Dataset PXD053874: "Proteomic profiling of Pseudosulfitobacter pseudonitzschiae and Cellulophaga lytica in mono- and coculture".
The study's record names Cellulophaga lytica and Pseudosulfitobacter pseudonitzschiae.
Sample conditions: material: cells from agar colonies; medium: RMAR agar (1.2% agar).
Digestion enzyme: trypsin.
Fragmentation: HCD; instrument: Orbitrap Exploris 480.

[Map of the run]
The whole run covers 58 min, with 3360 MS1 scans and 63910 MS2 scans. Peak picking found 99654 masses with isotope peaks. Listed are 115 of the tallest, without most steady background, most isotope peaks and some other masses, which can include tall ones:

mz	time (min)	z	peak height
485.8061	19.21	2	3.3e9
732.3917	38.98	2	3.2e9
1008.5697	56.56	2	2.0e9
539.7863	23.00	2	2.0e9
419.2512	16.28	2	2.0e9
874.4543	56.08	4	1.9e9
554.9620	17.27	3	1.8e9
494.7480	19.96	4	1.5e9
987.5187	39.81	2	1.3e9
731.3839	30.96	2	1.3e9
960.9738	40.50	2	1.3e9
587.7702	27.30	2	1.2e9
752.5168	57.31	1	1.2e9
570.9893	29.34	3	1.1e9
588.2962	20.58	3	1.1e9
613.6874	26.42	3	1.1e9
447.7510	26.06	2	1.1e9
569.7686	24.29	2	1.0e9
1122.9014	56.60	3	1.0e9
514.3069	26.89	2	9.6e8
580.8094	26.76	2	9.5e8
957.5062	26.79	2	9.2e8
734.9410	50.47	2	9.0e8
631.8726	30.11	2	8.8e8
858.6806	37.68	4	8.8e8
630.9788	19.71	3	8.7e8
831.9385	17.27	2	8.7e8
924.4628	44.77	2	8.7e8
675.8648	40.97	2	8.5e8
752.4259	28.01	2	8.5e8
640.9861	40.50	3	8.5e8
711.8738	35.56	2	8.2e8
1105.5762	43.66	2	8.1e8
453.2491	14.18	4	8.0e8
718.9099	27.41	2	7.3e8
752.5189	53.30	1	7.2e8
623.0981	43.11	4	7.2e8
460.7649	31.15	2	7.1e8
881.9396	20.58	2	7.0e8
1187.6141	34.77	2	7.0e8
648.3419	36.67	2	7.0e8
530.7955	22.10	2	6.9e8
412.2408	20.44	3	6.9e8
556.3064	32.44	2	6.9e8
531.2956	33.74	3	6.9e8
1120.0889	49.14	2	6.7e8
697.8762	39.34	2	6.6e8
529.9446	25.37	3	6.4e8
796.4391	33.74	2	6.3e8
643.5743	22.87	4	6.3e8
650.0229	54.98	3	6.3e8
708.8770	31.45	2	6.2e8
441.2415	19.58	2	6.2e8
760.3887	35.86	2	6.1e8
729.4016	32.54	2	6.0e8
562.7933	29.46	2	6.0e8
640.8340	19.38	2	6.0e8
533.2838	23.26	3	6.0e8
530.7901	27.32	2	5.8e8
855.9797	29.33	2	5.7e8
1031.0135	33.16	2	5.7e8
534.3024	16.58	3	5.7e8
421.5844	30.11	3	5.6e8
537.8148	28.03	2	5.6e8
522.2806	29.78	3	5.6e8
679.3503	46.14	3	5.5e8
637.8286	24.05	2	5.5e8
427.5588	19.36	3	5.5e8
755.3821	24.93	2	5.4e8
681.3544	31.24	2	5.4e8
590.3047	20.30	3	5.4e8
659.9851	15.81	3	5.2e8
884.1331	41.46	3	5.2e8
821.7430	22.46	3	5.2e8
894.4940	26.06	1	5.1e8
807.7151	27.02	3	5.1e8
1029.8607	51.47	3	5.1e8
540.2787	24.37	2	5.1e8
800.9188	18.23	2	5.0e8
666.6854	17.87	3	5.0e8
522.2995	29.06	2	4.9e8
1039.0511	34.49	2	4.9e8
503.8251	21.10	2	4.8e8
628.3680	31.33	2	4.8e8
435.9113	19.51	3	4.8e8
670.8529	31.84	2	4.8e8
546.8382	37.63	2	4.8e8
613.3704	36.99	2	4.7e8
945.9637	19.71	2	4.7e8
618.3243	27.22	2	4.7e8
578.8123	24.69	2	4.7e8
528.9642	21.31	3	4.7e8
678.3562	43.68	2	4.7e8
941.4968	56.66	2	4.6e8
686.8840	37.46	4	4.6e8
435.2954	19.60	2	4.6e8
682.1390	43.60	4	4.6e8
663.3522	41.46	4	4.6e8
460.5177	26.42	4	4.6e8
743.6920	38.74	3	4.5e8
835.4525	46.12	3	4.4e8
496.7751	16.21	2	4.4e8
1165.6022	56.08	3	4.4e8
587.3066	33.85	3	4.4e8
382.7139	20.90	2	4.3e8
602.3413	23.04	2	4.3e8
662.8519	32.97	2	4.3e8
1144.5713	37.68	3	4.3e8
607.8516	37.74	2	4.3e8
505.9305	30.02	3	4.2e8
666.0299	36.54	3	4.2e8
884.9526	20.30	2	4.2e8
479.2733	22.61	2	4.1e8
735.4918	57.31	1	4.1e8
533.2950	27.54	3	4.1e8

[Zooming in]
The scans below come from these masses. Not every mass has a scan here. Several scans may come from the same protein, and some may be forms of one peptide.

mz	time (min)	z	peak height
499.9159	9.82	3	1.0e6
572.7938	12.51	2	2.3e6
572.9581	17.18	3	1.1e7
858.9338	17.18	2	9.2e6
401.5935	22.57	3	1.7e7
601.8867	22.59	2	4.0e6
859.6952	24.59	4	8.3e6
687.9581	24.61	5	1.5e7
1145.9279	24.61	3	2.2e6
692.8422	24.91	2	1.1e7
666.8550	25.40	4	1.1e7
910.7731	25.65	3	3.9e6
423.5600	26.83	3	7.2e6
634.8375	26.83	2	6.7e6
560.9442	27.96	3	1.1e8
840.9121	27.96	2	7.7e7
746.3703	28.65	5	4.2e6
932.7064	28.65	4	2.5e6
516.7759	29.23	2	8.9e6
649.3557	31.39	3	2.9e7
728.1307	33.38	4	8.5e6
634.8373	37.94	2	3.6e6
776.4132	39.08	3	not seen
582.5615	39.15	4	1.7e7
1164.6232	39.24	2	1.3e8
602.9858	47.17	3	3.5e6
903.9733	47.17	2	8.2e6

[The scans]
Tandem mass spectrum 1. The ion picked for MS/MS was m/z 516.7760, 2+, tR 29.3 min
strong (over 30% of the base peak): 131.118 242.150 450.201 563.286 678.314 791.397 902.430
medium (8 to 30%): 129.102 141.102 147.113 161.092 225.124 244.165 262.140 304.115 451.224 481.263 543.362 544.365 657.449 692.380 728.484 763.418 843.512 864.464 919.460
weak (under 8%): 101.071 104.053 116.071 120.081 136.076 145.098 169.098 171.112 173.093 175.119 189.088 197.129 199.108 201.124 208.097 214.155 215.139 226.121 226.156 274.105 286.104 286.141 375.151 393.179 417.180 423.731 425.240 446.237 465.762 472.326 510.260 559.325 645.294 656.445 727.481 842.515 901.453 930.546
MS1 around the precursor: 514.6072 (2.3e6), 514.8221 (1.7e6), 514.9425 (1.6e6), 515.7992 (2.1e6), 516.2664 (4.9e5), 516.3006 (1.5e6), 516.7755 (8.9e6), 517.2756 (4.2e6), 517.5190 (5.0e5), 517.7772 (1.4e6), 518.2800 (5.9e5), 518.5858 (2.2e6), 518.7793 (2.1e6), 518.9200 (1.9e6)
Possible peptides:
* LQLDIGMDK - 99%
Protein: DNA-directed RNA polymerase subunit beta (rpoB, F0RA30)
Peak assignments: 147.113: y1; 262.140: y2; 393.179: y3; 450.201: y4; 563.286: y5; 678.314: y6; 791.397: y7; 919.460: y8; 242.150: b2; 129.102: y1-H2O; 901.453: y8-H2O; 902.430: y8-NH3; 451.224: y8-H2O(2+); 225.124: b2-NH3; 214.155: a2; 171.112: IG internal; 286.141: DIG internal; 417.180: DIGM internal; 101.071: Imm-Q; 104.053: Imm-M
Probable co-eluting peptide: TSDAIALALR (2+, m/z 515.80): 175.119: y1; 189.088: b2; 304.115: b3; 375.151: b4; 472.326: y4; 543.362: y5; 656.445: y6; 727.481: y7; 842.515: y8

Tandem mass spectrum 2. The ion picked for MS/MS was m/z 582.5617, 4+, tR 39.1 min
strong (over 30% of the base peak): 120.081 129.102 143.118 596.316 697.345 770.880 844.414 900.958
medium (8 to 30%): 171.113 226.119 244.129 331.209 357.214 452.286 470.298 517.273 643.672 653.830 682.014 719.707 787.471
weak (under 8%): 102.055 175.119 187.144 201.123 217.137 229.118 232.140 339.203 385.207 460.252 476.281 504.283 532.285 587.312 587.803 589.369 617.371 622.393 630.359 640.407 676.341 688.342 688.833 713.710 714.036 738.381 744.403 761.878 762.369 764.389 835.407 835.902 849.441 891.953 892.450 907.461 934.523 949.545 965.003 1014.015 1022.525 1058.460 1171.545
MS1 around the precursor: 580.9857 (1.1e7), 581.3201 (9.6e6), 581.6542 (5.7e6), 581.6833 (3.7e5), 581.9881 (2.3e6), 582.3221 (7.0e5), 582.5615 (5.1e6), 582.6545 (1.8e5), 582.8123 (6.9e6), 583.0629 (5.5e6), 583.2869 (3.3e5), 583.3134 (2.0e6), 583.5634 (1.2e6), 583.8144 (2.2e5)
Possible peptides:
* GIIDKLFFSDQRYNLGEVGR - 99%
Protein: DNA-directed RNA polymerase subunit beta (rpoB, F0RA30)
Peak assignments: 175.119: y1; 232.140: y2; 331.209: y3; 460.252: y4; 517.273: y5; 630.359: y6; 744.403: y7; 907.461: y8; 532.285: y9(2+); 596.316: y10(2+); 653.830: y11(2+); 697.345: y12(2+); 770.880: y13(2+); 844.414: y14(2+); 900.958: y15(2+); 965.003: y16(2+); 643.672: y16(3+); 1022.525: y17(2+); 682.014: y17(3+); 719.707: y18(3+); 171.113: b2; 640.407: b6; 787.471: b7; 849.441: b14(2+); 587.312: y10-H2O(2+); 587.803: y10-NH3(2+); 688.342: y12-H2O(2+); 688.833: y12-NH3(2+); 761.878: y13-H2O(2+); 762.369: y13-NH3(2+); 835.407: y14-H2O(2+); 835.902: y14-NH3(2+); 891.953: y15-H2O(2+); 892.450: y15-NH3(2+); 1014.015: y17-NH3(2+); 622.393: b6-H2O; 143.118: a2; 201.123: ID-CO internal; 229.118: ID internal; 244.129: DK internal; 357.214: IDK internal; 470.298: IIDK internal; 504.283: DKLF internal; 102.055: Imm-E; 120.081: Imm-F

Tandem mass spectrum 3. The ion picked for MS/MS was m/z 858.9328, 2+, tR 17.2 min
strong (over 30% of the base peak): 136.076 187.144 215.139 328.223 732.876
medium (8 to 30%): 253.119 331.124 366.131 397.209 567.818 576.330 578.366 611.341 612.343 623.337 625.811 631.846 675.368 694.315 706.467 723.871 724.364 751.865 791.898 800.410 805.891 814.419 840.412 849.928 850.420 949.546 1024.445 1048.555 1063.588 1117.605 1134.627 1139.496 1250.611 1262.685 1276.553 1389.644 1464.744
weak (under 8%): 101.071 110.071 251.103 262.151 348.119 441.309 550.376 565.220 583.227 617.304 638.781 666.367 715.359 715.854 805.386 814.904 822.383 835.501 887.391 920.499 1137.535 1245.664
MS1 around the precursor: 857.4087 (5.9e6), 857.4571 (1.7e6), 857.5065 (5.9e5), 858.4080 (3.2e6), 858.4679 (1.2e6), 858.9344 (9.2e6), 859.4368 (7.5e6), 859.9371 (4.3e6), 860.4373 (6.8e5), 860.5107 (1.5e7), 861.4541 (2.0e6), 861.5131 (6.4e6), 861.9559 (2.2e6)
Possible peptides:
* TILLHKENNAQSDYA - 99%
Protein: DNA-directed RNA polymerase subunit beta (rpoB, F0RA30)
Peak assignments: 253.119: y2; 1139.496: y10; 1276.553: y11; 638.781: y11(2+); 1389.644: y12; 751.865: y13(2+); 215.139: b2; 328.223: b3; 441.309: b4; 578.366: b5; 706.467: b6; 835.501: b7; 949.546: b8; 1063.588: b9; 1134.627: b10; 567.818: b10(2+); 1262.685: b11; 631.846: b11(2+); 675.368: b12(2+); 1464.744: b13; 732.876: b13(2+); 565.220: y5-H2O; 1117.605: b10-NH3; 1245.664: b11-NH3; 623.337: b11-NH3(2+); 723.871: b13-H2O(2+); 724.364: b13-NH3(2+); 805.891: b14-NH3(2+); 187.144: a2; 849.928: prec-H2O(2+); 850.420: prec-NH3(2+); 331.124: QSD internal; 348.119: SDY-H2O internal; 366.131: SDY internal; 101.071: Imm-Q; 110.071: Imm-H; 136.076: Imm-Y

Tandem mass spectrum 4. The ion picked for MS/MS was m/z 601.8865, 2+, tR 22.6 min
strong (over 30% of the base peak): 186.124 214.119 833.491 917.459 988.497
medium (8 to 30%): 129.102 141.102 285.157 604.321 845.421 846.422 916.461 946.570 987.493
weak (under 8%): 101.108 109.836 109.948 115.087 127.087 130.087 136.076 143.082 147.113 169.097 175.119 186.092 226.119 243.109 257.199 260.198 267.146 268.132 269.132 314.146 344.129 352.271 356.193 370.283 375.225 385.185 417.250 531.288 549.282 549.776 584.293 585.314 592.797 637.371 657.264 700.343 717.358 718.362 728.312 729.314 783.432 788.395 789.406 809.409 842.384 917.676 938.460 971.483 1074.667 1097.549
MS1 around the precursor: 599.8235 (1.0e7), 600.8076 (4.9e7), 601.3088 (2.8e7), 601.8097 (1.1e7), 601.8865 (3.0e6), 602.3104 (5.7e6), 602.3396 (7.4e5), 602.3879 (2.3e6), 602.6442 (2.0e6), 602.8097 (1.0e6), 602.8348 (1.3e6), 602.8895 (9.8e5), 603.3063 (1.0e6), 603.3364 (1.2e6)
Possible peptides:
* KKLPVTTLFR - 90%
Protein: DNA-directed RNA polymerase subunit beta (rpoB, F0RA30)
Peak assignments: 175.119: y1; 637.371: y5; 833.491: y7; 417.250: y7(2+); 946.570: y8; 1074.667: y9; 257.199: b2; 370.283: b3; 352.271: b3-H2O; 101.108: a1

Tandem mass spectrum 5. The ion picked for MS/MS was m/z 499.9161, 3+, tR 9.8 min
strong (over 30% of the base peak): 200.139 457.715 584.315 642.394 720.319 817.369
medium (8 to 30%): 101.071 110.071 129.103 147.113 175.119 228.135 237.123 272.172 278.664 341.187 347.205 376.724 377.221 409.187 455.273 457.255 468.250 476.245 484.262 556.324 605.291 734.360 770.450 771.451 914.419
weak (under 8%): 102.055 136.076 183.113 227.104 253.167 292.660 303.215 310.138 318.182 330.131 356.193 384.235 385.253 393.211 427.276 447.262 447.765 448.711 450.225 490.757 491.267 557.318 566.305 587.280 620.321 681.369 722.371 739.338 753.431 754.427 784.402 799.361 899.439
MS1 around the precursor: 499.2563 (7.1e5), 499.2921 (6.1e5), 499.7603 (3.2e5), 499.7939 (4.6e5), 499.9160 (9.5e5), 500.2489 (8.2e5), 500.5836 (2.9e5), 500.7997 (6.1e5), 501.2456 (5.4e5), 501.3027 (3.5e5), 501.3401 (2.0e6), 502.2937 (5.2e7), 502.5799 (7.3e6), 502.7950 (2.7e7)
Possible peptides:
* LRNAEPPDEETAR - 99%
Protein: DNA-directed RNA polymerase subunit beta (rpoB, F0RA30)
Peak assignments: 175.119: y1; 347.205: y3; 476.245: y4; 605.291: y5; 720.319: y6; 817.369: y7; 409.187: y7(2+); 914.419: y8; 457.715: y8(2+); 384.235: b3; 455.273: b4; 584.315: b5; 292.660: b5(2+); 681.369: b6; 341.187: b6(2+); 587.280: y5-H2O; 799.361: y7-H2O; 448.711: y8-H2O(2+); 253.167: b2-NH3; 566.305: b5-H2O; 427.276: a4; 556.324: a5; 227.104: EP internal; 310.138: PPD internal; 102.055: Imm-E

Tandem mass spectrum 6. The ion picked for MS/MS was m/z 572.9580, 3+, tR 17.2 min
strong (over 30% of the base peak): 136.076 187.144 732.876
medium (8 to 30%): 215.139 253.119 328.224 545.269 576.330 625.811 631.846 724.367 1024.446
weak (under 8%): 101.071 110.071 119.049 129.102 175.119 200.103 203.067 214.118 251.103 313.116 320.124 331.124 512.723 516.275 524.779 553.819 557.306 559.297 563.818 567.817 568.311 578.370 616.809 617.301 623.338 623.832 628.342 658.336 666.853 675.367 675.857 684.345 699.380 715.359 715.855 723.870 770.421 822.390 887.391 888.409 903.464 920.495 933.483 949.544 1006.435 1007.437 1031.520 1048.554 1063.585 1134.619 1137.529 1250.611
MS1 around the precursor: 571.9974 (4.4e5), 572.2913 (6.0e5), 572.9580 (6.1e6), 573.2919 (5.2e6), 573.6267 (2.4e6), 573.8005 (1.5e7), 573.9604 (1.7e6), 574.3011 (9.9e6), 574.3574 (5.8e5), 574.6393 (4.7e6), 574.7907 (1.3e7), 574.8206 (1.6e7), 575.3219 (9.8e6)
The same neutral mass as scan 3, at another charge and at about the same time. The peaks in common include scan 3's b8, b9, b10, b10(2+), b11(2+), b12(2+), b13(2+) and y2.
Possible peptides:
* TILLHKENNAQSDYA - 99%
Protein: DNA-directed RNA polymerase subunit beta (rpoB, F0RA30)
Peak assignments: 253.119: y2; 215.139: b2; 328.224: b3; 578.370: b5; 949.544: b8; 1063.585: b9; 1134.619: b10; 567.817: b10(2+); 631.846: b11(2+); 675.367: b12(2+); 732.876: b13(2+); 623.338: b11-NH3(2+); 666.853: b12-NH3(2+); 723.870: b13-H2O(2+); 724.367: b13-NH3(2+); 187.144: a2; 200.103: AQ internal; 203.067: SD internal; 313.116: QSD-H2O internal; 331.124: QSD internal; 101.071: Imm-Q; 110.071: Imm-H; 136.076: Imm-Y

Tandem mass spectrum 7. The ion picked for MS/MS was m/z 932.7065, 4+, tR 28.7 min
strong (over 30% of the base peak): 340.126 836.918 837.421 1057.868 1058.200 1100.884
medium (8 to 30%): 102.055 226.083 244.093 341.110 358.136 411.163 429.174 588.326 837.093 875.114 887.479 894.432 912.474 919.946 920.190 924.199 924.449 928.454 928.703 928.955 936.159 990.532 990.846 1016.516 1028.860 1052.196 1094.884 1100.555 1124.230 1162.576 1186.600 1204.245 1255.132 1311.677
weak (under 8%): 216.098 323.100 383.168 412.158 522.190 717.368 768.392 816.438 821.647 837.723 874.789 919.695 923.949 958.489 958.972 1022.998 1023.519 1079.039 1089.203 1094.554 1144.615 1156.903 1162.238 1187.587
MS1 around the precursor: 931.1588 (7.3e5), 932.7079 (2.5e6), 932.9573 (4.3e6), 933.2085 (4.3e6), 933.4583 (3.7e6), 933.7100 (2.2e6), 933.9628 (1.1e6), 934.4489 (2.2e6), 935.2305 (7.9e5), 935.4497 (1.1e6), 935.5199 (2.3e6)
Possible peptides:
* ENNAQSDYAIIHNTLQKDPTNSEKEAVEHIYR - 99%
Protein: DNA-directed RNA polymerase subunit beta (rpoB, F0RA30)
Peak assignments: 588.326: y4; 717.368: y5; 816.438: y6; 887.479: y7; 1016.516: y8; 1144.615: y9; 836.918: y14(2+); 894.432: y15(2+); 958.489: y16(2+); 1079.039: y18(2+); 1186.600: y20(2+); 1255.132: y21(2+); 837.093: y21(3+); 1311.677: y22(2+); 874.789: y22(3+); 912.474: y23(3+); 936.159: y24(3+); 1028.860: y26(3+); 1057.868: y27(3+); 1100.555: y28(3+); 1124.230: y29(3+); 1162.238: y30(3+); 244.093: b2; 358.136: b3; 429.174: b4; 226.083: b2-H2O; 340.126: b3-H2O; 341.110: b3-NH3; 411.163: b4-H2O; 102.055: a1; 216.098: a2; 928.454: prec-NH3(4+); 837.421: y14(2+) iso1; 928.703: prec-NH3(4+) iso1; 928.955: prec-NH3(4+) iso2; 1058.200: y27(3+) iso1; 1100.884: y28(3+) iso1; 1162.576: y30(3+) iso1

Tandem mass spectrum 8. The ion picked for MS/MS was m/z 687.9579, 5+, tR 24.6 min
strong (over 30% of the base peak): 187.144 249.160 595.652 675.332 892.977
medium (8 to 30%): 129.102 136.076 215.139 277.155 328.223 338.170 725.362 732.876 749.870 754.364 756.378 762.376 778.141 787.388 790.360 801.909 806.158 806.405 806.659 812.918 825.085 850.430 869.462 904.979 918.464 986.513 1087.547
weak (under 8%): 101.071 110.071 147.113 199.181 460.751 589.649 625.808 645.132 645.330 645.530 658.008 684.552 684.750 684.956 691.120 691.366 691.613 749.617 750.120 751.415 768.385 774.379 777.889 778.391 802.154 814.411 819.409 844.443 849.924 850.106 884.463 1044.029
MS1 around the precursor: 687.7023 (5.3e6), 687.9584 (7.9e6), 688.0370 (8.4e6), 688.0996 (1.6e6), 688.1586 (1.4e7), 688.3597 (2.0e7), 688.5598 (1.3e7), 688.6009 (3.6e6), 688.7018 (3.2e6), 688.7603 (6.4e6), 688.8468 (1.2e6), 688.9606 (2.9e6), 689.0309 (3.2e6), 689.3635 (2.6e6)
Relative to scan 6, the neutral mass is about 1718.90 Da heavier. Recurring here: that scan's b2, b3 and b13(2+).
Possible peptides:
* TILLHKENNAQSDYAIIHNTLQKDPTNSEK - 90%
Protein: DNA-directed RNA polymerase subunit beta (rpoB, F0RA30)
Peak assignments: 147.113: y1; 675.332: y6; 338.170: y6(2+); 790.360: y7; 756.378: y13(2+); 812.918: y14(2+); 869.462: y15(2+); 904.979: y16(2+); 986.513: y17(2+); 658.008: y17(3+); 1044.029: y18(2+); 1087.547: y19(2+); 725.362: y19(3+); 645.132: y28(5+); 215.139: b2; 328.223: b3; 732.876: b13(2+); 814.411: b14(2+); 849.924: b15(2+); 129.102: y1-H2O; 187.144: a2; 684.552: prec-NH3(5+); 101.071: Imm-Q; 110.071: Imm-H; 136.076: Imm-Y; 645.330: y28(5+) iso1; 645.530: y28(5+) iso2; 684.750: prec-NH3(5+) iso1; 684.956: prec-NH3(5+) iso2; 850.430: b15(2+) iso1

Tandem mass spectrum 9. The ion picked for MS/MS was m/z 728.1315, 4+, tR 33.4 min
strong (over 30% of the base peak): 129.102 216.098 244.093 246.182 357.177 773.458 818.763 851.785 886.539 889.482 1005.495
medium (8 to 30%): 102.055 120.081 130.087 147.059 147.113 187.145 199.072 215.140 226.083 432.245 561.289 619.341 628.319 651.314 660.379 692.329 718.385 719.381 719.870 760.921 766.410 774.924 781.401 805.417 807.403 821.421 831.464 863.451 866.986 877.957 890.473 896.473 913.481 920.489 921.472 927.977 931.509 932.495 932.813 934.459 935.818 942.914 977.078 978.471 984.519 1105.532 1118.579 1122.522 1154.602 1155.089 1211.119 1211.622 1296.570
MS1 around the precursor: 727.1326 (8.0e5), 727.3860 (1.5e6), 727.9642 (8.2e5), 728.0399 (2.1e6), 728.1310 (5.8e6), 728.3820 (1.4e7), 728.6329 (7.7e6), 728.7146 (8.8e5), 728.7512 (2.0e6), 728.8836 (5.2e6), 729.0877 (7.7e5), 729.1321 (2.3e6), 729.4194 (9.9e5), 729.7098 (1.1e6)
Possible peptides:
* NEIVLDRDTVLEKEHIAEIMEADVK - 99%
Protein: DNA-directed RNA polymerase subunit beta (rpoB, F0RA30)
Peak assignments: 147.113: y1; 246.182: y2; 432.245: y4; 561.289: y5; 692.329: y6; 805.417: y7; 934.459: y8; 1005.495: y9; 1118.579: y10; 628.319: y11(2+); 821.421: y14(2+); 877.957: y15(2+); 818.763: y21(3+); 851.785: y22(3+); 889.482: y23(3+); 932.495: y24(3+); 244.093: b2; 357.177: b3; 896.473: b15(2+); 129.102: y1-H2O; 130.087: y1-NH3; 226.083: b2-H2O; 216.098: a2; 102.055: Imm-E

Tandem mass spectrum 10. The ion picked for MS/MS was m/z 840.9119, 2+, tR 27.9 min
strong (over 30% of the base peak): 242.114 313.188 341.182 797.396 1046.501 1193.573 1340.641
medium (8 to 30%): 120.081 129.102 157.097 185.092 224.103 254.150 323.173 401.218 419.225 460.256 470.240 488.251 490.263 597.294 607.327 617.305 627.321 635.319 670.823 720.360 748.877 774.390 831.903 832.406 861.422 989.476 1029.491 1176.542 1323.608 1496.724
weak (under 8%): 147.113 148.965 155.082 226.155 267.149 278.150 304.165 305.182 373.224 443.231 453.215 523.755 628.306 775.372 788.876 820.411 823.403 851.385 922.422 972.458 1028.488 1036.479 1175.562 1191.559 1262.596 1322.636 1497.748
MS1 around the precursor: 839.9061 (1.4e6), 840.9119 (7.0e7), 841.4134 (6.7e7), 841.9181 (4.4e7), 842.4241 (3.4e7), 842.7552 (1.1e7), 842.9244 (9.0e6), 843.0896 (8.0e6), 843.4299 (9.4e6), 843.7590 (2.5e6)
Possible peptides:
* SPGVFFGQSFHANGTK - 99%
Protein: DNA-directed RNA polymerase subunit beta (rpoB, F0RA30)
Peak assignments: 147.113: y1; 305.182: y3; 419.225: y4; 490.263: y5; 627.321: y6; 774.390: y7; 861.422: y8; 989.476: y9; 1046.501: y10; 523.755: y10(2+); 1193.573: y11; 597.294: y11(2+); 1340.641: y12; 670.823: y12(2+); 720.360: y13(2+); 1496.724: y14; 797.396: y15(2+); 185.092: b2; 242.114: b3; 341.182: b4; 488.251: b5; 635.319: b6; 1191.559: b11; 1262.596: b12; 129.102: y1-H2O; 401.218: y4-H2O; 972.458: y9-NH3; 1028.488: y10-H2O; 1175.562: y11-H2O; 1176.542: y11-NH3; 1322.636: y12-H2O; 1323.608: y12-NH3; 788.876: y15-NH3(2+); 224.103: b3-H2O; 323.173: b4-H2O; 470.240: b5-H2O; 617.305: b6-H2O; 157.097: a2; 313.188: a4; 460.256: a5; 607.327: a6; 831.903: prec-H2O(2+); 155.082: PG internal; 254.150: PGV internal; 304.165: GVF internal; 120.081: Imm-F; 832.406: prec-H2O(2+) iso1

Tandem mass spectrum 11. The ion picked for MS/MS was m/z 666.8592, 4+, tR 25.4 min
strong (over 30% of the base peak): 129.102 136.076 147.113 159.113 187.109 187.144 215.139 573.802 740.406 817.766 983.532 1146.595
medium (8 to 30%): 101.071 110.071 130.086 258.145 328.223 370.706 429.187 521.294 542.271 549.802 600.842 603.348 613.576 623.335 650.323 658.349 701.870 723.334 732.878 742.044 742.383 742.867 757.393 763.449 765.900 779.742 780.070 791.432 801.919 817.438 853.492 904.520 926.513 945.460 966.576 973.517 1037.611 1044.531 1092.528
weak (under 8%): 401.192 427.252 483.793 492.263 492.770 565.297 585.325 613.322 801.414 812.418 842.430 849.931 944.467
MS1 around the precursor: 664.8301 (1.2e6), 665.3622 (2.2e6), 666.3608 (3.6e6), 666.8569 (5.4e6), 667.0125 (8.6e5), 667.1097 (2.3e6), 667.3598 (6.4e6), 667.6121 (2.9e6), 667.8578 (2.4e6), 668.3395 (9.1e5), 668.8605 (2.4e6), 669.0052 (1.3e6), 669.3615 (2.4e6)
Against scan 8, this peptide measures about 771.35 Da lighter. The peaks in common include scan 8's b2, b3, b13(2+), b15(2+) and y1. Moved by the same mass, divided by the ion's charge: scan 8's y13(2+) to 370.706 (y6(2+) here), y14(2+) to 427.252 (y7(2+) here), y15(2+) to 483.793 (y8(2+) here), y17(2+) to 600.842 (y10(2+) here), y18(2+) to 658.349 (y11(2+) here).
Possible peptides:
* TILLHKENNAQSDYAIIHNTLQK - 99%
Protein: DNA-directed RNA polymerase subunit beta (rpoB, F0RA30)
Peak assignments: 147.113: y1; 603.348: y5; 740.406: y6; 370.706: y6(2+); 853.492: y7; 427.252: y7(2+); 966.576: y8; 483.793: y8(2+); 1037.611: y9; 600.842: y10(2+); 658.349: y11(2+); 701.870: y12(2+); 765.900: y13(2+); 801.414: y14(2+); 742.044: y19(3+); 779.742: y20(3+); 817.438: y21(3+); 613.322: y21(4+); 215.139: b2; 328.223: b3; 732.878: b13(2+); 849.931: b15(2+); 129.102: y1-H2O; 130.086: y1-NH3; 258.145: y2-NH3; 757.393: y13-NH3(2+); 623.335: b11-NH3(2+); 187.144: a2; 101.071: Imm-Q; 110.071: Imm-H; 136.076: Imm-Y; 613.576: y21(4+) iso1; 742.383: y19(3+) iso1; 780.070: y20(3+) iso1; 801.919: y14(2+) iso1; 817.766: y21(3+) iso1

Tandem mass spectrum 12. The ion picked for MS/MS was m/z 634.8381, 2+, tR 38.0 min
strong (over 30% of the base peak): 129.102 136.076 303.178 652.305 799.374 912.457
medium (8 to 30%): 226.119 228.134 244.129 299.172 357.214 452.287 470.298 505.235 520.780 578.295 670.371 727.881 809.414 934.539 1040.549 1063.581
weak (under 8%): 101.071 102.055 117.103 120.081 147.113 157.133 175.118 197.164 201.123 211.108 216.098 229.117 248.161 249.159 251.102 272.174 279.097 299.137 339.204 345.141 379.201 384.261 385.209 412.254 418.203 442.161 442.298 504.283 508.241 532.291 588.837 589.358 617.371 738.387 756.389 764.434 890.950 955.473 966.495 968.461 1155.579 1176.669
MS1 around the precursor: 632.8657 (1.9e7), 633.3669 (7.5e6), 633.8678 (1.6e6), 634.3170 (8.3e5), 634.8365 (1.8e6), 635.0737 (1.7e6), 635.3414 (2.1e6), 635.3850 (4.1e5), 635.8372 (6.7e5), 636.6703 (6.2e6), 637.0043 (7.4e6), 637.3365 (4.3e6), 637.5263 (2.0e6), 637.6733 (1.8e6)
Possible peptides:
* IDKLFFSDQR - 99%
Protein: DNA-directed RNA polymerase subunit beta (rpoB, F0RA30)
Peak assignments: 175.118: y1; 303.178: y2; 418.203: y3; 505.235: y4; 652.305: y5; 799.374: y6; 912.457: y7; 1040.549: y8; 520.780: y8(2+); 1155.579: y9; 578.295: y9(2+); 229.117: b2; 357.214: b3; 470.298: b4; 617.371: b5; 764.434: b6; 966.495: b8; 211.108: b2-H2O; 339.204: b3-H2O; 452.287: b4-H2O; 201.123: a2; 244.129: DK internal; 504.283: DKLF internal; 101.071: Imm-Q; 120.081: Imm-F

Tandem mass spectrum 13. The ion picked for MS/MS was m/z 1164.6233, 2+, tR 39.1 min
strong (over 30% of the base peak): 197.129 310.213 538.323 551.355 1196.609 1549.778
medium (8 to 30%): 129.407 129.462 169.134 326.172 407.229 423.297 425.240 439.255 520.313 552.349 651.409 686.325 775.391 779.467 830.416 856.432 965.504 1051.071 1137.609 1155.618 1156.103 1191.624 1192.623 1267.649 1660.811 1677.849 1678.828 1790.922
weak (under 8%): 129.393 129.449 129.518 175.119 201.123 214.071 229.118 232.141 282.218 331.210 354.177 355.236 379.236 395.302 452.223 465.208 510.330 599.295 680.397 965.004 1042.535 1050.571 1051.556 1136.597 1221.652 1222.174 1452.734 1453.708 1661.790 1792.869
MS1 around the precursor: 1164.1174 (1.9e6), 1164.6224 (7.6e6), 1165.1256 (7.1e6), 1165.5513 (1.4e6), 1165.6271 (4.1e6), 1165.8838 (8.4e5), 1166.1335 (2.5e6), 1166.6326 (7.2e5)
Possible peptides:
* GIIDKLFFSDQRYNLGEVGR with an M+1 precursor - 80%
Protein: DNA-directed RNA polymerase subunit beta (rpoB, F0RA30), if the peptide is right
Peak assignments: 175.119: y1; 232.141: y2; 331.210: y3; 1191.624: y10; 965.004: y16(2+); 1136.597: b10; 965.504: y16(2+) iso1; 1137.609: b10 iso1; 1192.623: y10 iso1

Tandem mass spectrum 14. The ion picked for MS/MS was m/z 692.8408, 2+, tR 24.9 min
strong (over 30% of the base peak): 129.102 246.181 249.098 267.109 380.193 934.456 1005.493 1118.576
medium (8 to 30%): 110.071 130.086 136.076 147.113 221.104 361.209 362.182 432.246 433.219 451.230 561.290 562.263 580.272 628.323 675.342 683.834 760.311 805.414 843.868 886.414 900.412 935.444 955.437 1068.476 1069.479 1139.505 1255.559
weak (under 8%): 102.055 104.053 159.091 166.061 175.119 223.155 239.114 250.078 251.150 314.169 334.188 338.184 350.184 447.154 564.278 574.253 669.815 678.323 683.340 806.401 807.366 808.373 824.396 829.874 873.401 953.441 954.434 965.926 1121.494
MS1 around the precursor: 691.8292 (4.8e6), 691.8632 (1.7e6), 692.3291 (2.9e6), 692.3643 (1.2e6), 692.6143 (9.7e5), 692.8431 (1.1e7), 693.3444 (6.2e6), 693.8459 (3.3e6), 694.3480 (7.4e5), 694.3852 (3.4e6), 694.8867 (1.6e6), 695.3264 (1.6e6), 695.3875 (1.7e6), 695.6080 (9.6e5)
Compared with scan 9, the neutral mass is about 1524.83 Da lighter. Recurring here: that scan's y2, y4, y5, y7, y8, y9, y10 and y11(2+).
Possible peptides:
* EHIAEIMEADVK - 90%
Protein: DNA-directed RNA polymerase subunit beta (rpoB, F0RA30)
Peak assignments: 147.113: y1; 246.181: y2; 361.209: y3; 432.246: y4; 561.290: y5; 805.414: y7; 934.456: y8; 1005.493: y9; 1118.576: y10; 628.323: y11(2+); 267.109: b2; 380.193: b3; 451.230: b4; 580.272: b5; 824.396: b7; 953.441: b8; 1139.505: b10; 129.102: y1-H2O; 130.086: y1-NH3; 249.098: b2-H2O; 362.182: b3-H2O; 433.219: b4-H2O; 562.263: b5-H2O; 675.342: b6-H2O; 1121.494: b10-H2O; 102.055: a1; 239.114: a2; 683.834: prec-H2O(2+); 223.155: HI-CO internal; 251.150: HI internal; 314.169: IAE internal; 447.154: MEAD internal; 104.053: Imm-M; 110.071: Imm-H

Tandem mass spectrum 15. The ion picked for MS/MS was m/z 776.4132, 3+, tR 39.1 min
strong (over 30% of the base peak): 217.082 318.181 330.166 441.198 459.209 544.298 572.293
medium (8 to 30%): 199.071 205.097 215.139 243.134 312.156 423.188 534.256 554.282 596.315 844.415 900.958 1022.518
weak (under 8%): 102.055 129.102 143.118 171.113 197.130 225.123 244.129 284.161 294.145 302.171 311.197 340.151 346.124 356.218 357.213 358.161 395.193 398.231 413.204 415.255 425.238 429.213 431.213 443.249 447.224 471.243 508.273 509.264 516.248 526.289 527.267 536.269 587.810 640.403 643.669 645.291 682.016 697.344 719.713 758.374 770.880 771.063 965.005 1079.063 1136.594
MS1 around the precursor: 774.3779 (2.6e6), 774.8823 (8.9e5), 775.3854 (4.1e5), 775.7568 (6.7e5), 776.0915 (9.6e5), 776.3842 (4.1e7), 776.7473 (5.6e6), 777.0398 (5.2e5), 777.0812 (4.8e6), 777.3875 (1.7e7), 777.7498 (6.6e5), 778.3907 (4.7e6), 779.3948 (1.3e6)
The same neutral mass as scan 2, in a different charge state and at about the same time. Shared peaks include scan 2's y12(2+), y13(2+), y14(2+), y15(2+), y16(2+), y17(2+), y17(3+) and y18(3+).
Possible peptides:
* GIIDKLFFSDQRYNLGEVGR - 90%
Protein: DNA-directed RNA polymerase subunit beta (rpoB, F0RA30)
Peak assignments: 596.315: y10(2+); 697.344: y12(2+); 770.880: y13(2+); 844.415: y14(2+); 900.958: y15(2+); 965.005: y16(2+); 1022.518: y17(2+); 682.016: y17(3+); 1079.063: y18(2+); 719.713: y18(3+); 171.113: b2; 640.403: b6; 1136.594: b10; 143.118: a2; 102.055: Imm-E

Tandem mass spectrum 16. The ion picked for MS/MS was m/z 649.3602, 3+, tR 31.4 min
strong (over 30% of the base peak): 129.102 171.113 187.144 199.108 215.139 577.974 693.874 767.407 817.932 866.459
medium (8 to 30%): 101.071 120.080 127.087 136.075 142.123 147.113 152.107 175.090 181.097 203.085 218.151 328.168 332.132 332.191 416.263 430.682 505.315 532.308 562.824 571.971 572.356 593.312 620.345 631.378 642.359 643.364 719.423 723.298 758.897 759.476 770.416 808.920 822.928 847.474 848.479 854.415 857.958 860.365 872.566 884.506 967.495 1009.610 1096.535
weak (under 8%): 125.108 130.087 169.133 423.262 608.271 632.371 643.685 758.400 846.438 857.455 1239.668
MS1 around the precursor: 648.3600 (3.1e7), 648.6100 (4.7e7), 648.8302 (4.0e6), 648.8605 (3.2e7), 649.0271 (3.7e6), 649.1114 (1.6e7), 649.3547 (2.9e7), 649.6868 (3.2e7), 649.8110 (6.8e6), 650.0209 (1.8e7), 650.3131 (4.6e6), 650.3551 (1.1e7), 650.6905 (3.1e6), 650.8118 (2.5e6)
Possible peptides:
* VRTVGEQLSQQFGVGLAR with an M+1 precursor - 85%
Protein: DNA-directed RNA polymerase subunit beta (rpoB, F0RA30)
Peak assignments: 416.263: y4; 572.356: y6; 719.423: y7; 847.474: y8; 642.359: b6; 770.416: b7; 643.364: y12-H2O(2+); 120.080: b2-NH3(2+); 101.071: Imm-Q; 848.479: y8 iso1

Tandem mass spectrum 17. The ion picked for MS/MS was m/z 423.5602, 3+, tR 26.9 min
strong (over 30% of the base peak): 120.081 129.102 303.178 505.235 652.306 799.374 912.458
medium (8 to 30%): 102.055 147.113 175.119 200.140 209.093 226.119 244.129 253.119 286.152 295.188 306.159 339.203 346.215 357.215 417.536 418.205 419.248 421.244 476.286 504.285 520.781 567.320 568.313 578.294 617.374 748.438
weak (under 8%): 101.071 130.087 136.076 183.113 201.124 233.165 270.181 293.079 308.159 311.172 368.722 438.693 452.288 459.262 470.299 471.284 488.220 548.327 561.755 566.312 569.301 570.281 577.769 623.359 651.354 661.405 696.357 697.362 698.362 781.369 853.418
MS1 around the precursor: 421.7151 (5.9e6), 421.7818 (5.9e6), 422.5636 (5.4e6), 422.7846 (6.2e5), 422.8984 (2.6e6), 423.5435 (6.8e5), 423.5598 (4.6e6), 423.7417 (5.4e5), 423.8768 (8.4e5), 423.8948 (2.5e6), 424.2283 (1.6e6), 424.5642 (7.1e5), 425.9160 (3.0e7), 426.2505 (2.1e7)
The same neutral mass as scan 12, at another charge, but 11 min earlier. The peaks in common include that scan's y2, y3, y4, y5, y6, y7, y8(2+) and y9(2+).
Possible peptides:
* IDKLFFSDQR - 99%
Protein: DNA-directed RNA polymerase subunit beta (rpoB, F0RA30)
Peak assignments: 175.119: y1; 303.178: y2; 418.205: y3; 505.235: y4; 253.119: y4(2+); 652.306: y5; 799.374: y6; 912.458: y7; 520.781: y8(2+); 578.294: y9(2+); 357.215: b3; 470.299: b4; 286.152: y2-NH3; 781.369: y6-H2O; 339.203: b3-H2O; 452.288: b4-H2O; 201.124: a2; 244.129: DK internal; 504.285: DKLF internal; 101.071: Imm-Q; 120.081: Imm-F

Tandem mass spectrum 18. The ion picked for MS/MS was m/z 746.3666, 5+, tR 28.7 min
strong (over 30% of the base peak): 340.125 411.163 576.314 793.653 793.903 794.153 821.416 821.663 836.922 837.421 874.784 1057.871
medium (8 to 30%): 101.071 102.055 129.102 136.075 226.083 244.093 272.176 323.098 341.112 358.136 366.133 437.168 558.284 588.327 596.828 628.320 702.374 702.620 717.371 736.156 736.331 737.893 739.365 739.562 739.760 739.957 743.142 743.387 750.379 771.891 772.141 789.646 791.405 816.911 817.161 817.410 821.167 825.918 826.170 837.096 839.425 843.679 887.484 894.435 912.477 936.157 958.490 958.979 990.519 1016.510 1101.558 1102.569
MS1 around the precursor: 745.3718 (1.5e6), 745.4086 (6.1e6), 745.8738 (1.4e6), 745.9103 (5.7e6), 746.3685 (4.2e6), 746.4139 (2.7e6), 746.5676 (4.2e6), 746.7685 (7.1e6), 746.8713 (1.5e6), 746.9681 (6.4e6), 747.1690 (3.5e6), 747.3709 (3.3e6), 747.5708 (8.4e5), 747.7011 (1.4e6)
The same neutral mass as scan 7, in a different charge state and at about the same time. The peaks in common include that scan's y14(2+), y15(2+), y16(2+), y21(3+), y22(3+), y23(3+), y24(3+) and y27(3+).
Possible peptides:
* ENNAQSDYAIIHNTLQKDPTNSEKEAVEHIYR - 99%
Protein: DNA-directed RNA polymerase subunit beta (rpoB, F0RA30)
Peak assignments: 588.327: y4; 717.371: y5; 887.484: y7; 1016.510: y8; 836.922: y14(2+); 558.284: y14(3+); 894.435: y15(2+); 958.490: y16(2+); 791.405: y20(3+); 837.096: y21(3+); 874.784: y22(3+); 912.477: y23(3+); 936.157: y24(3+); 990.519: y25(3+); 1057.871: y27(3+); 244.093: b2; 358.136: b3; 628.320: y10-H2O(2+); 226.083: b2-H2O; 340.125: b3-H2O; 341.112: b3-NH3; 411.163: b4-H2O; 102.055: a1; 366.133: SDY internal; 437.168: SDYA internal; 101.071: Imm-Q; 136.075: Imm-Y; 837.421: y14(2+) iso1

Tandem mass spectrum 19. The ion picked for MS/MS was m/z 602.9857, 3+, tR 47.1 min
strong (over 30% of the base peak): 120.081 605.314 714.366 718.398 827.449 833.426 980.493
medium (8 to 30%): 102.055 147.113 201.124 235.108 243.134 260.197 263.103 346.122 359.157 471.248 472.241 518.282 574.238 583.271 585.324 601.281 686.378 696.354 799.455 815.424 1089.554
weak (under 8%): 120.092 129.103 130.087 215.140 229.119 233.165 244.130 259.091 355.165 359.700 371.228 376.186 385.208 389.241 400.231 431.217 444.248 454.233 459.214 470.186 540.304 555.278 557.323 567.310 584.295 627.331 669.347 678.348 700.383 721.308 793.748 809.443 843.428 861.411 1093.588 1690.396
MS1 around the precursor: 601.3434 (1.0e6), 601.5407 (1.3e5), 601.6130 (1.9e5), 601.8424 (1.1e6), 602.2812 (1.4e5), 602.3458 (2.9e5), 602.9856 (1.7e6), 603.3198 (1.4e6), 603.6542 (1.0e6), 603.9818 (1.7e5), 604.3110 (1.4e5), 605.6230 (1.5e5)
Possible peptides:
* DKDILEIFDLSEEIK - 99%
Protein: DNA-directed RNA polymerase subunit beta (rpoB, F0RA30)
Peak assignments: 147.113: y1; 260.197: y2; 389.241: y3; 518.282: y4; 605.314: y5; 718.398: y6; 359.700: y6(2+); 833.426: y7; 980.493: y8; 1093.588: y9; 244.130: b2; 359.157: b3; 472.241: b4; 585.324: b5; 714.366: b6; 827.449: b7; 1089.554: b9; 129.103: y1-H2O; 130.087: y1-NH3; 371.228: y3-H2O; 700.383: y6-H2O; 815.424: y7-H2O; 454.233: b4-H2O; 567.310: b5-H2O; 696.354: b6-H2O; 809.443: b7-H2O; 444.248: a4; 799.455: a7; 201.124: LS internal; 215.140: LE-CO internal; 229.119: DI internal; 235.108: FD-CO internal; 243.134: LE internal; 259.091: EE internal; 263.103: FD internal; 346.122: SEE internal; 376.186: IFD internal; 471.248: DILE internal; 102.055: Imm-E; 120.081: Imm-F

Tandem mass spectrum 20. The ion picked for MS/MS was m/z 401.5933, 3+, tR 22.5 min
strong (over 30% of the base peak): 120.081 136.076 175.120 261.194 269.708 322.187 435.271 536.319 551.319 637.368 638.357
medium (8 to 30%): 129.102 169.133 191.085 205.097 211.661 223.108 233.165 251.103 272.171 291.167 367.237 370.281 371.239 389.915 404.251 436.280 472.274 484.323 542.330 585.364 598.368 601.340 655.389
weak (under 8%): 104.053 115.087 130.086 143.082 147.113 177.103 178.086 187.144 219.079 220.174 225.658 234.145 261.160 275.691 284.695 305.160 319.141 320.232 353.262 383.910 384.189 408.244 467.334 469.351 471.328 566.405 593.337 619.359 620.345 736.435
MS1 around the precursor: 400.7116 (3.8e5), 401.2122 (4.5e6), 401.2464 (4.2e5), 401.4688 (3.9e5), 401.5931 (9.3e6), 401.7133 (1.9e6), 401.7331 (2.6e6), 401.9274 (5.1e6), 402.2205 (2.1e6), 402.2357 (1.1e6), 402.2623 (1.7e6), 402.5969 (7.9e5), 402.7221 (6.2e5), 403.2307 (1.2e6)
Same neutral mass as scan 4, at another charge and at about the same time. The peaks in common include scan 4's b3, y1 and y5.
Possible peptides:
* KKLPVTTLFR - 99%
Protein: DNA-directed RNA polymerase subunit beta (rpoB, F0RA30)
Peak assignments: 175.120: y1; 322.187: y2; 435.271: y3; 536.319: y4; 637.368: y5; 736.435: y6; 129.102: b2(2+); 370.281: b3; 467.334: b4; 566.405: b5; 305.160: y2-NH3; 619.359: y5-H2O; 620.345: y5-NH3; 408.244: y7-H2O(2+); 225.658: b4-NH3(2+); 120.081: Imm-F

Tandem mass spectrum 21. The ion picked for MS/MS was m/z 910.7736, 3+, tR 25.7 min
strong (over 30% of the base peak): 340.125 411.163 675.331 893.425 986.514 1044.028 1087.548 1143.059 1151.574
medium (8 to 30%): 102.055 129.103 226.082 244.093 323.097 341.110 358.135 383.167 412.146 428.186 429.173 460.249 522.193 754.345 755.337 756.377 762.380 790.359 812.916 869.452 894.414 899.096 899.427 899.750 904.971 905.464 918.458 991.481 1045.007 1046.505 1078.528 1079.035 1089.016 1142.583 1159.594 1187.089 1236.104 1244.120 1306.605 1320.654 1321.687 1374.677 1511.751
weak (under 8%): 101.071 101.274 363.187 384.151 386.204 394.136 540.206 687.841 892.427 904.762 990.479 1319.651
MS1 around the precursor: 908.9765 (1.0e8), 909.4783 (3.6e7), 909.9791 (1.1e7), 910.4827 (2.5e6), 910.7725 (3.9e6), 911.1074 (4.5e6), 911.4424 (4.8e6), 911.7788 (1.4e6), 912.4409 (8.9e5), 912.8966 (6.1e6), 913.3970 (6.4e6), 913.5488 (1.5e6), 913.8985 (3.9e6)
Relative to scan 8, the neutral mass is about 705.45 Da lighter. The peaks in common include that scan's y7, y13(2+), y14(2+), y15(2+), y16(2+), y17(2+), y18(2+) and y19(2+).
Possible peptides:
* ENNAQSDYAIIHNTLQKDPTNSEK - 99%
Protein: DNA-directed RNA polymerase subunit beta (rpoB, F0RA30)
Peak assignments: 363.187: y3; 675.331: y6; 790.359: y7; 918.458: y8; 1046.505: y9; 1159.594: y10; 1374.677: y12; 687.841: y12(2+); 1511.751: y13; 756.377: y13(2+); 812.916: y14(2+); 869.452: y15(2+); 904.971: y16(2+); 986.514: y17(2+); 1044.028: y18(2+); 1087.548: y19(2+); 1151.574: y20(2+); 1187.089: y21(2+); 1244.120: y22(2+); 244.093: b2; 358.135: b3; 429.173: b4; 129.103: y1-H2O; 1142.583: y10-NH3; 1078.528: y19-H2O(2+); 1079.035: y19-NH3(2+); 1143.059: y20-NH3(2+); 226.082: b2-H2O; 340.125: b3-H2O; 341.110: b3-NH3; 411.163: b4-H2O; 412.146: b4-NH3; 540.206: b5-NH3; 102.055: a1; 904.762: prec-H2O(3+); 428.186: NNAQ internal; 101.071: Imm-Q

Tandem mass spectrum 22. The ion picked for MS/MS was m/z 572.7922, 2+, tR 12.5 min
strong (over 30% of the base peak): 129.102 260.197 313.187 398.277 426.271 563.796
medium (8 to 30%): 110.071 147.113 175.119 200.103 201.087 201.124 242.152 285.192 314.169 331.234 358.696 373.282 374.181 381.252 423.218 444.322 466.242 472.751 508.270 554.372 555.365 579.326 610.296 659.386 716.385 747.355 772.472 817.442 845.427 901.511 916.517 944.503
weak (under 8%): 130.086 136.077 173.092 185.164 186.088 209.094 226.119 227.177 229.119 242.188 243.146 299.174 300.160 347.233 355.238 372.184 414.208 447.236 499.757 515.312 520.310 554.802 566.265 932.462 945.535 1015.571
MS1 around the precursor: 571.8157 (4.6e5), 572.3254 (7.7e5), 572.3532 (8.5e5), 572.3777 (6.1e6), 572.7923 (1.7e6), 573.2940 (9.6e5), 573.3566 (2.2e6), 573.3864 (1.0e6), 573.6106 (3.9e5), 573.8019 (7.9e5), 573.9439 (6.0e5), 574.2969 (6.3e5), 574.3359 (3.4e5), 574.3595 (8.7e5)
Possible peptides:
* EAVEHIYRQ - 99%
Protein: DNA-directed RNA polymerase subunit beta (rpoB, F0RA30)
Peak assignments: 466.242: y3; 579.326: y4; 716.385: y5; 358.696: y5(2+); 845.427: y6; 423.218: y6(2+); 944.503: y7; 472.751: y7(2+); 508.270: y8(2+); 201.087: b2; 499.757: b8(2+); 414.208: y6-H2O(2+); 173.092: a2; 110.071: Imm-H; 136.077: Imm-Y

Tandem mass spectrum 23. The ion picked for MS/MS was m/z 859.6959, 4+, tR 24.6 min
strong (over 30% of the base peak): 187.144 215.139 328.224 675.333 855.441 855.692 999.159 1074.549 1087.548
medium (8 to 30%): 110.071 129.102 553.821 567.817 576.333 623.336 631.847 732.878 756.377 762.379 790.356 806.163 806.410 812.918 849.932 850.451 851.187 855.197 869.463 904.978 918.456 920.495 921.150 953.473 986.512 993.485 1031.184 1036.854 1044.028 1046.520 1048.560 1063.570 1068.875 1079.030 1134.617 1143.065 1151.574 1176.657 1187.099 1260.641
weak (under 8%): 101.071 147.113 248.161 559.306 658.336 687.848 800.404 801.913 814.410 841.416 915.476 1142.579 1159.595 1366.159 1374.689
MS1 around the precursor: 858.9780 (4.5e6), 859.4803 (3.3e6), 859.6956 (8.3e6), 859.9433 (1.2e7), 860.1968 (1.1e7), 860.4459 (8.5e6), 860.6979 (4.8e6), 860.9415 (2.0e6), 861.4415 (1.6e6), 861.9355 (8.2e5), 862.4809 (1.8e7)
The same neutral mass as scan 8, in a different charge state and at about the same time. The peaks in common include that scan's y7, y13(2+), y14(2+), y15(2+), y16(2+), y17(2+), y18(2+) and y19(2+).
Possible peptides:
* TILLHKENNAQSDYAIIHNTLQKDPTNSEK - 99%
Protein: DNA-directed RNA polymerase subunit beta (rpoB, F0RA30)
Peak assignments: 147.113: y1; 675.333: y6; 790.356: y7; 918.456: y8; 1046.520: y9; 1159.595: y10; 1260.641: y11; 1374.689: y12; 687.848: y12(2+); 756.377: y13(2+); 812.918: y14(2+); 869.463: y15(2+); 904.978: y16(2+); 986.512: y17(2+); 1044.028: y18(2+); 1087.548: y19(2+); 1151.574: y20(2+); 1187.099: y21(2+); 953.473: y25(3+); 999.159: y26(3+); 1036.854: y27(3+); 1074.549: y28(3+); 806.163: y28(4+); 215.139: b2; 328.224: b3; 1134.617: b10; 567.817: b10(2+); 631.847: b11(2+); 732.878: b13(2+); 814.410: b14(2+); 849.932: b15(2+); 921.150: b24(3+); 129.102: y1-H2O; 1142.579: y10-NH3; 1079.030: y19-NH3(2+); 1143.065: y20-NH3(2+); 559.306: b10-NH3(2+); 623.336: b11-NH3(2+); 841.416: b15-NH3(2+); 187.144: a2; 855.197: prec-H2O(4+); 855.441: prec-NH3(4+); 101.071: Imm-Q; 110.071: Imm-H; 806.410: y28(4+) iso1; 855.692: prec-NH3(4+) iso1

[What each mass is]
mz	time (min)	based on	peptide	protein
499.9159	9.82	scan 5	LRNAEPPDEETAR	rpoB
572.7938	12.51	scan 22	EAVEHIYRQ	rpoB
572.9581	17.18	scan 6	TILLHKENNAQSDYA	rpoB
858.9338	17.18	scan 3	TILLHKENNAQSDYA	rpoB
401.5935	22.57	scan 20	KKLPVTTLFR	rpoB
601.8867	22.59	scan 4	KKLPVTTLFR	rpoB
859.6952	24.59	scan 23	TILLHKENNAQSDYAIIHNTLQKDPTNSEK	rpoB
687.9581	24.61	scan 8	TILLHKENNAQSDYAIIHNTLQKDPTNSEK	rpoB
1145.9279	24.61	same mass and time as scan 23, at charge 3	TILLHKENNAQSDYAIIHNTLQKDPTNSEK	rpoB
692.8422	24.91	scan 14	EHIAEIMEADVK	rpoB
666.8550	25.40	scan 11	TILLHKENNAQSDYAIIHNTLQK	rpoB
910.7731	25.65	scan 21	ENNAQSDYAIIHNTLQKDPTNSEK	rpoB
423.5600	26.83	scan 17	IDKLFFSDQR	rpoB
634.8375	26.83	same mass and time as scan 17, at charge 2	IDKLFFSDQR	rpoB
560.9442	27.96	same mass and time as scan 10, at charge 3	SPGVFFGQSFHANGTK	rpoB
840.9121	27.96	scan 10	SPGVFFGQSFHANGTK	rpoB
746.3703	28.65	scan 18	ENNAQSDYAIIHNTLQKDPTNSEKEAVEHIYR	rpoB
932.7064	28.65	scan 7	ENNAQSDYAIIHNTLQKDPTNSEKEAVEHIYR	rpoB
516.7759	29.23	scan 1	LQLDIGMDK	rpoB
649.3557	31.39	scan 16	VRTVGEQLSQQFGVGLAR with an M+1 precursor	rpoB
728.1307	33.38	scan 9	NEIVLDRDTVLEKEHIAEIMEADVK	rpoB
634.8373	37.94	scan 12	IDKLFFSDQR	rpoB
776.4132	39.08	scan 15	GIIDKLFFSDQRYNLGEVGR	rpoB
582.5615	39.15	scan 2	GIIDKLFFSDQRYNLGEVGR	rpoB
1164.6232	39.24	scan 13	GIIDKLFFSDQRYNLGEVGR with an M+1 precursor (uncertain)	rpoB, if the peptide is right
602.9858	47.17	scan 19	DKDILEIFDLSEEIK	rpoB
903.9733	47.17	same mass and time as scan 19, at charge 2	DKDILEIFDLSEEIK	rpoB

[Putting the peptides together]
- Scans 1, 2, 3, 4, 5, 6, 7, 8, 9, 10, 11, 12, 14, 15, 16, 17, 18, 19, 20, 21, 22 and 23: 16 peptides of DNA-directed RNA polymerase subunit beta (rpoB, F0RA30). These scans cover residues 149-164, 196-205, 212-226, 266-362, 369-377 and 413-430 of its 1269 residues. Scan 13 may belong here too.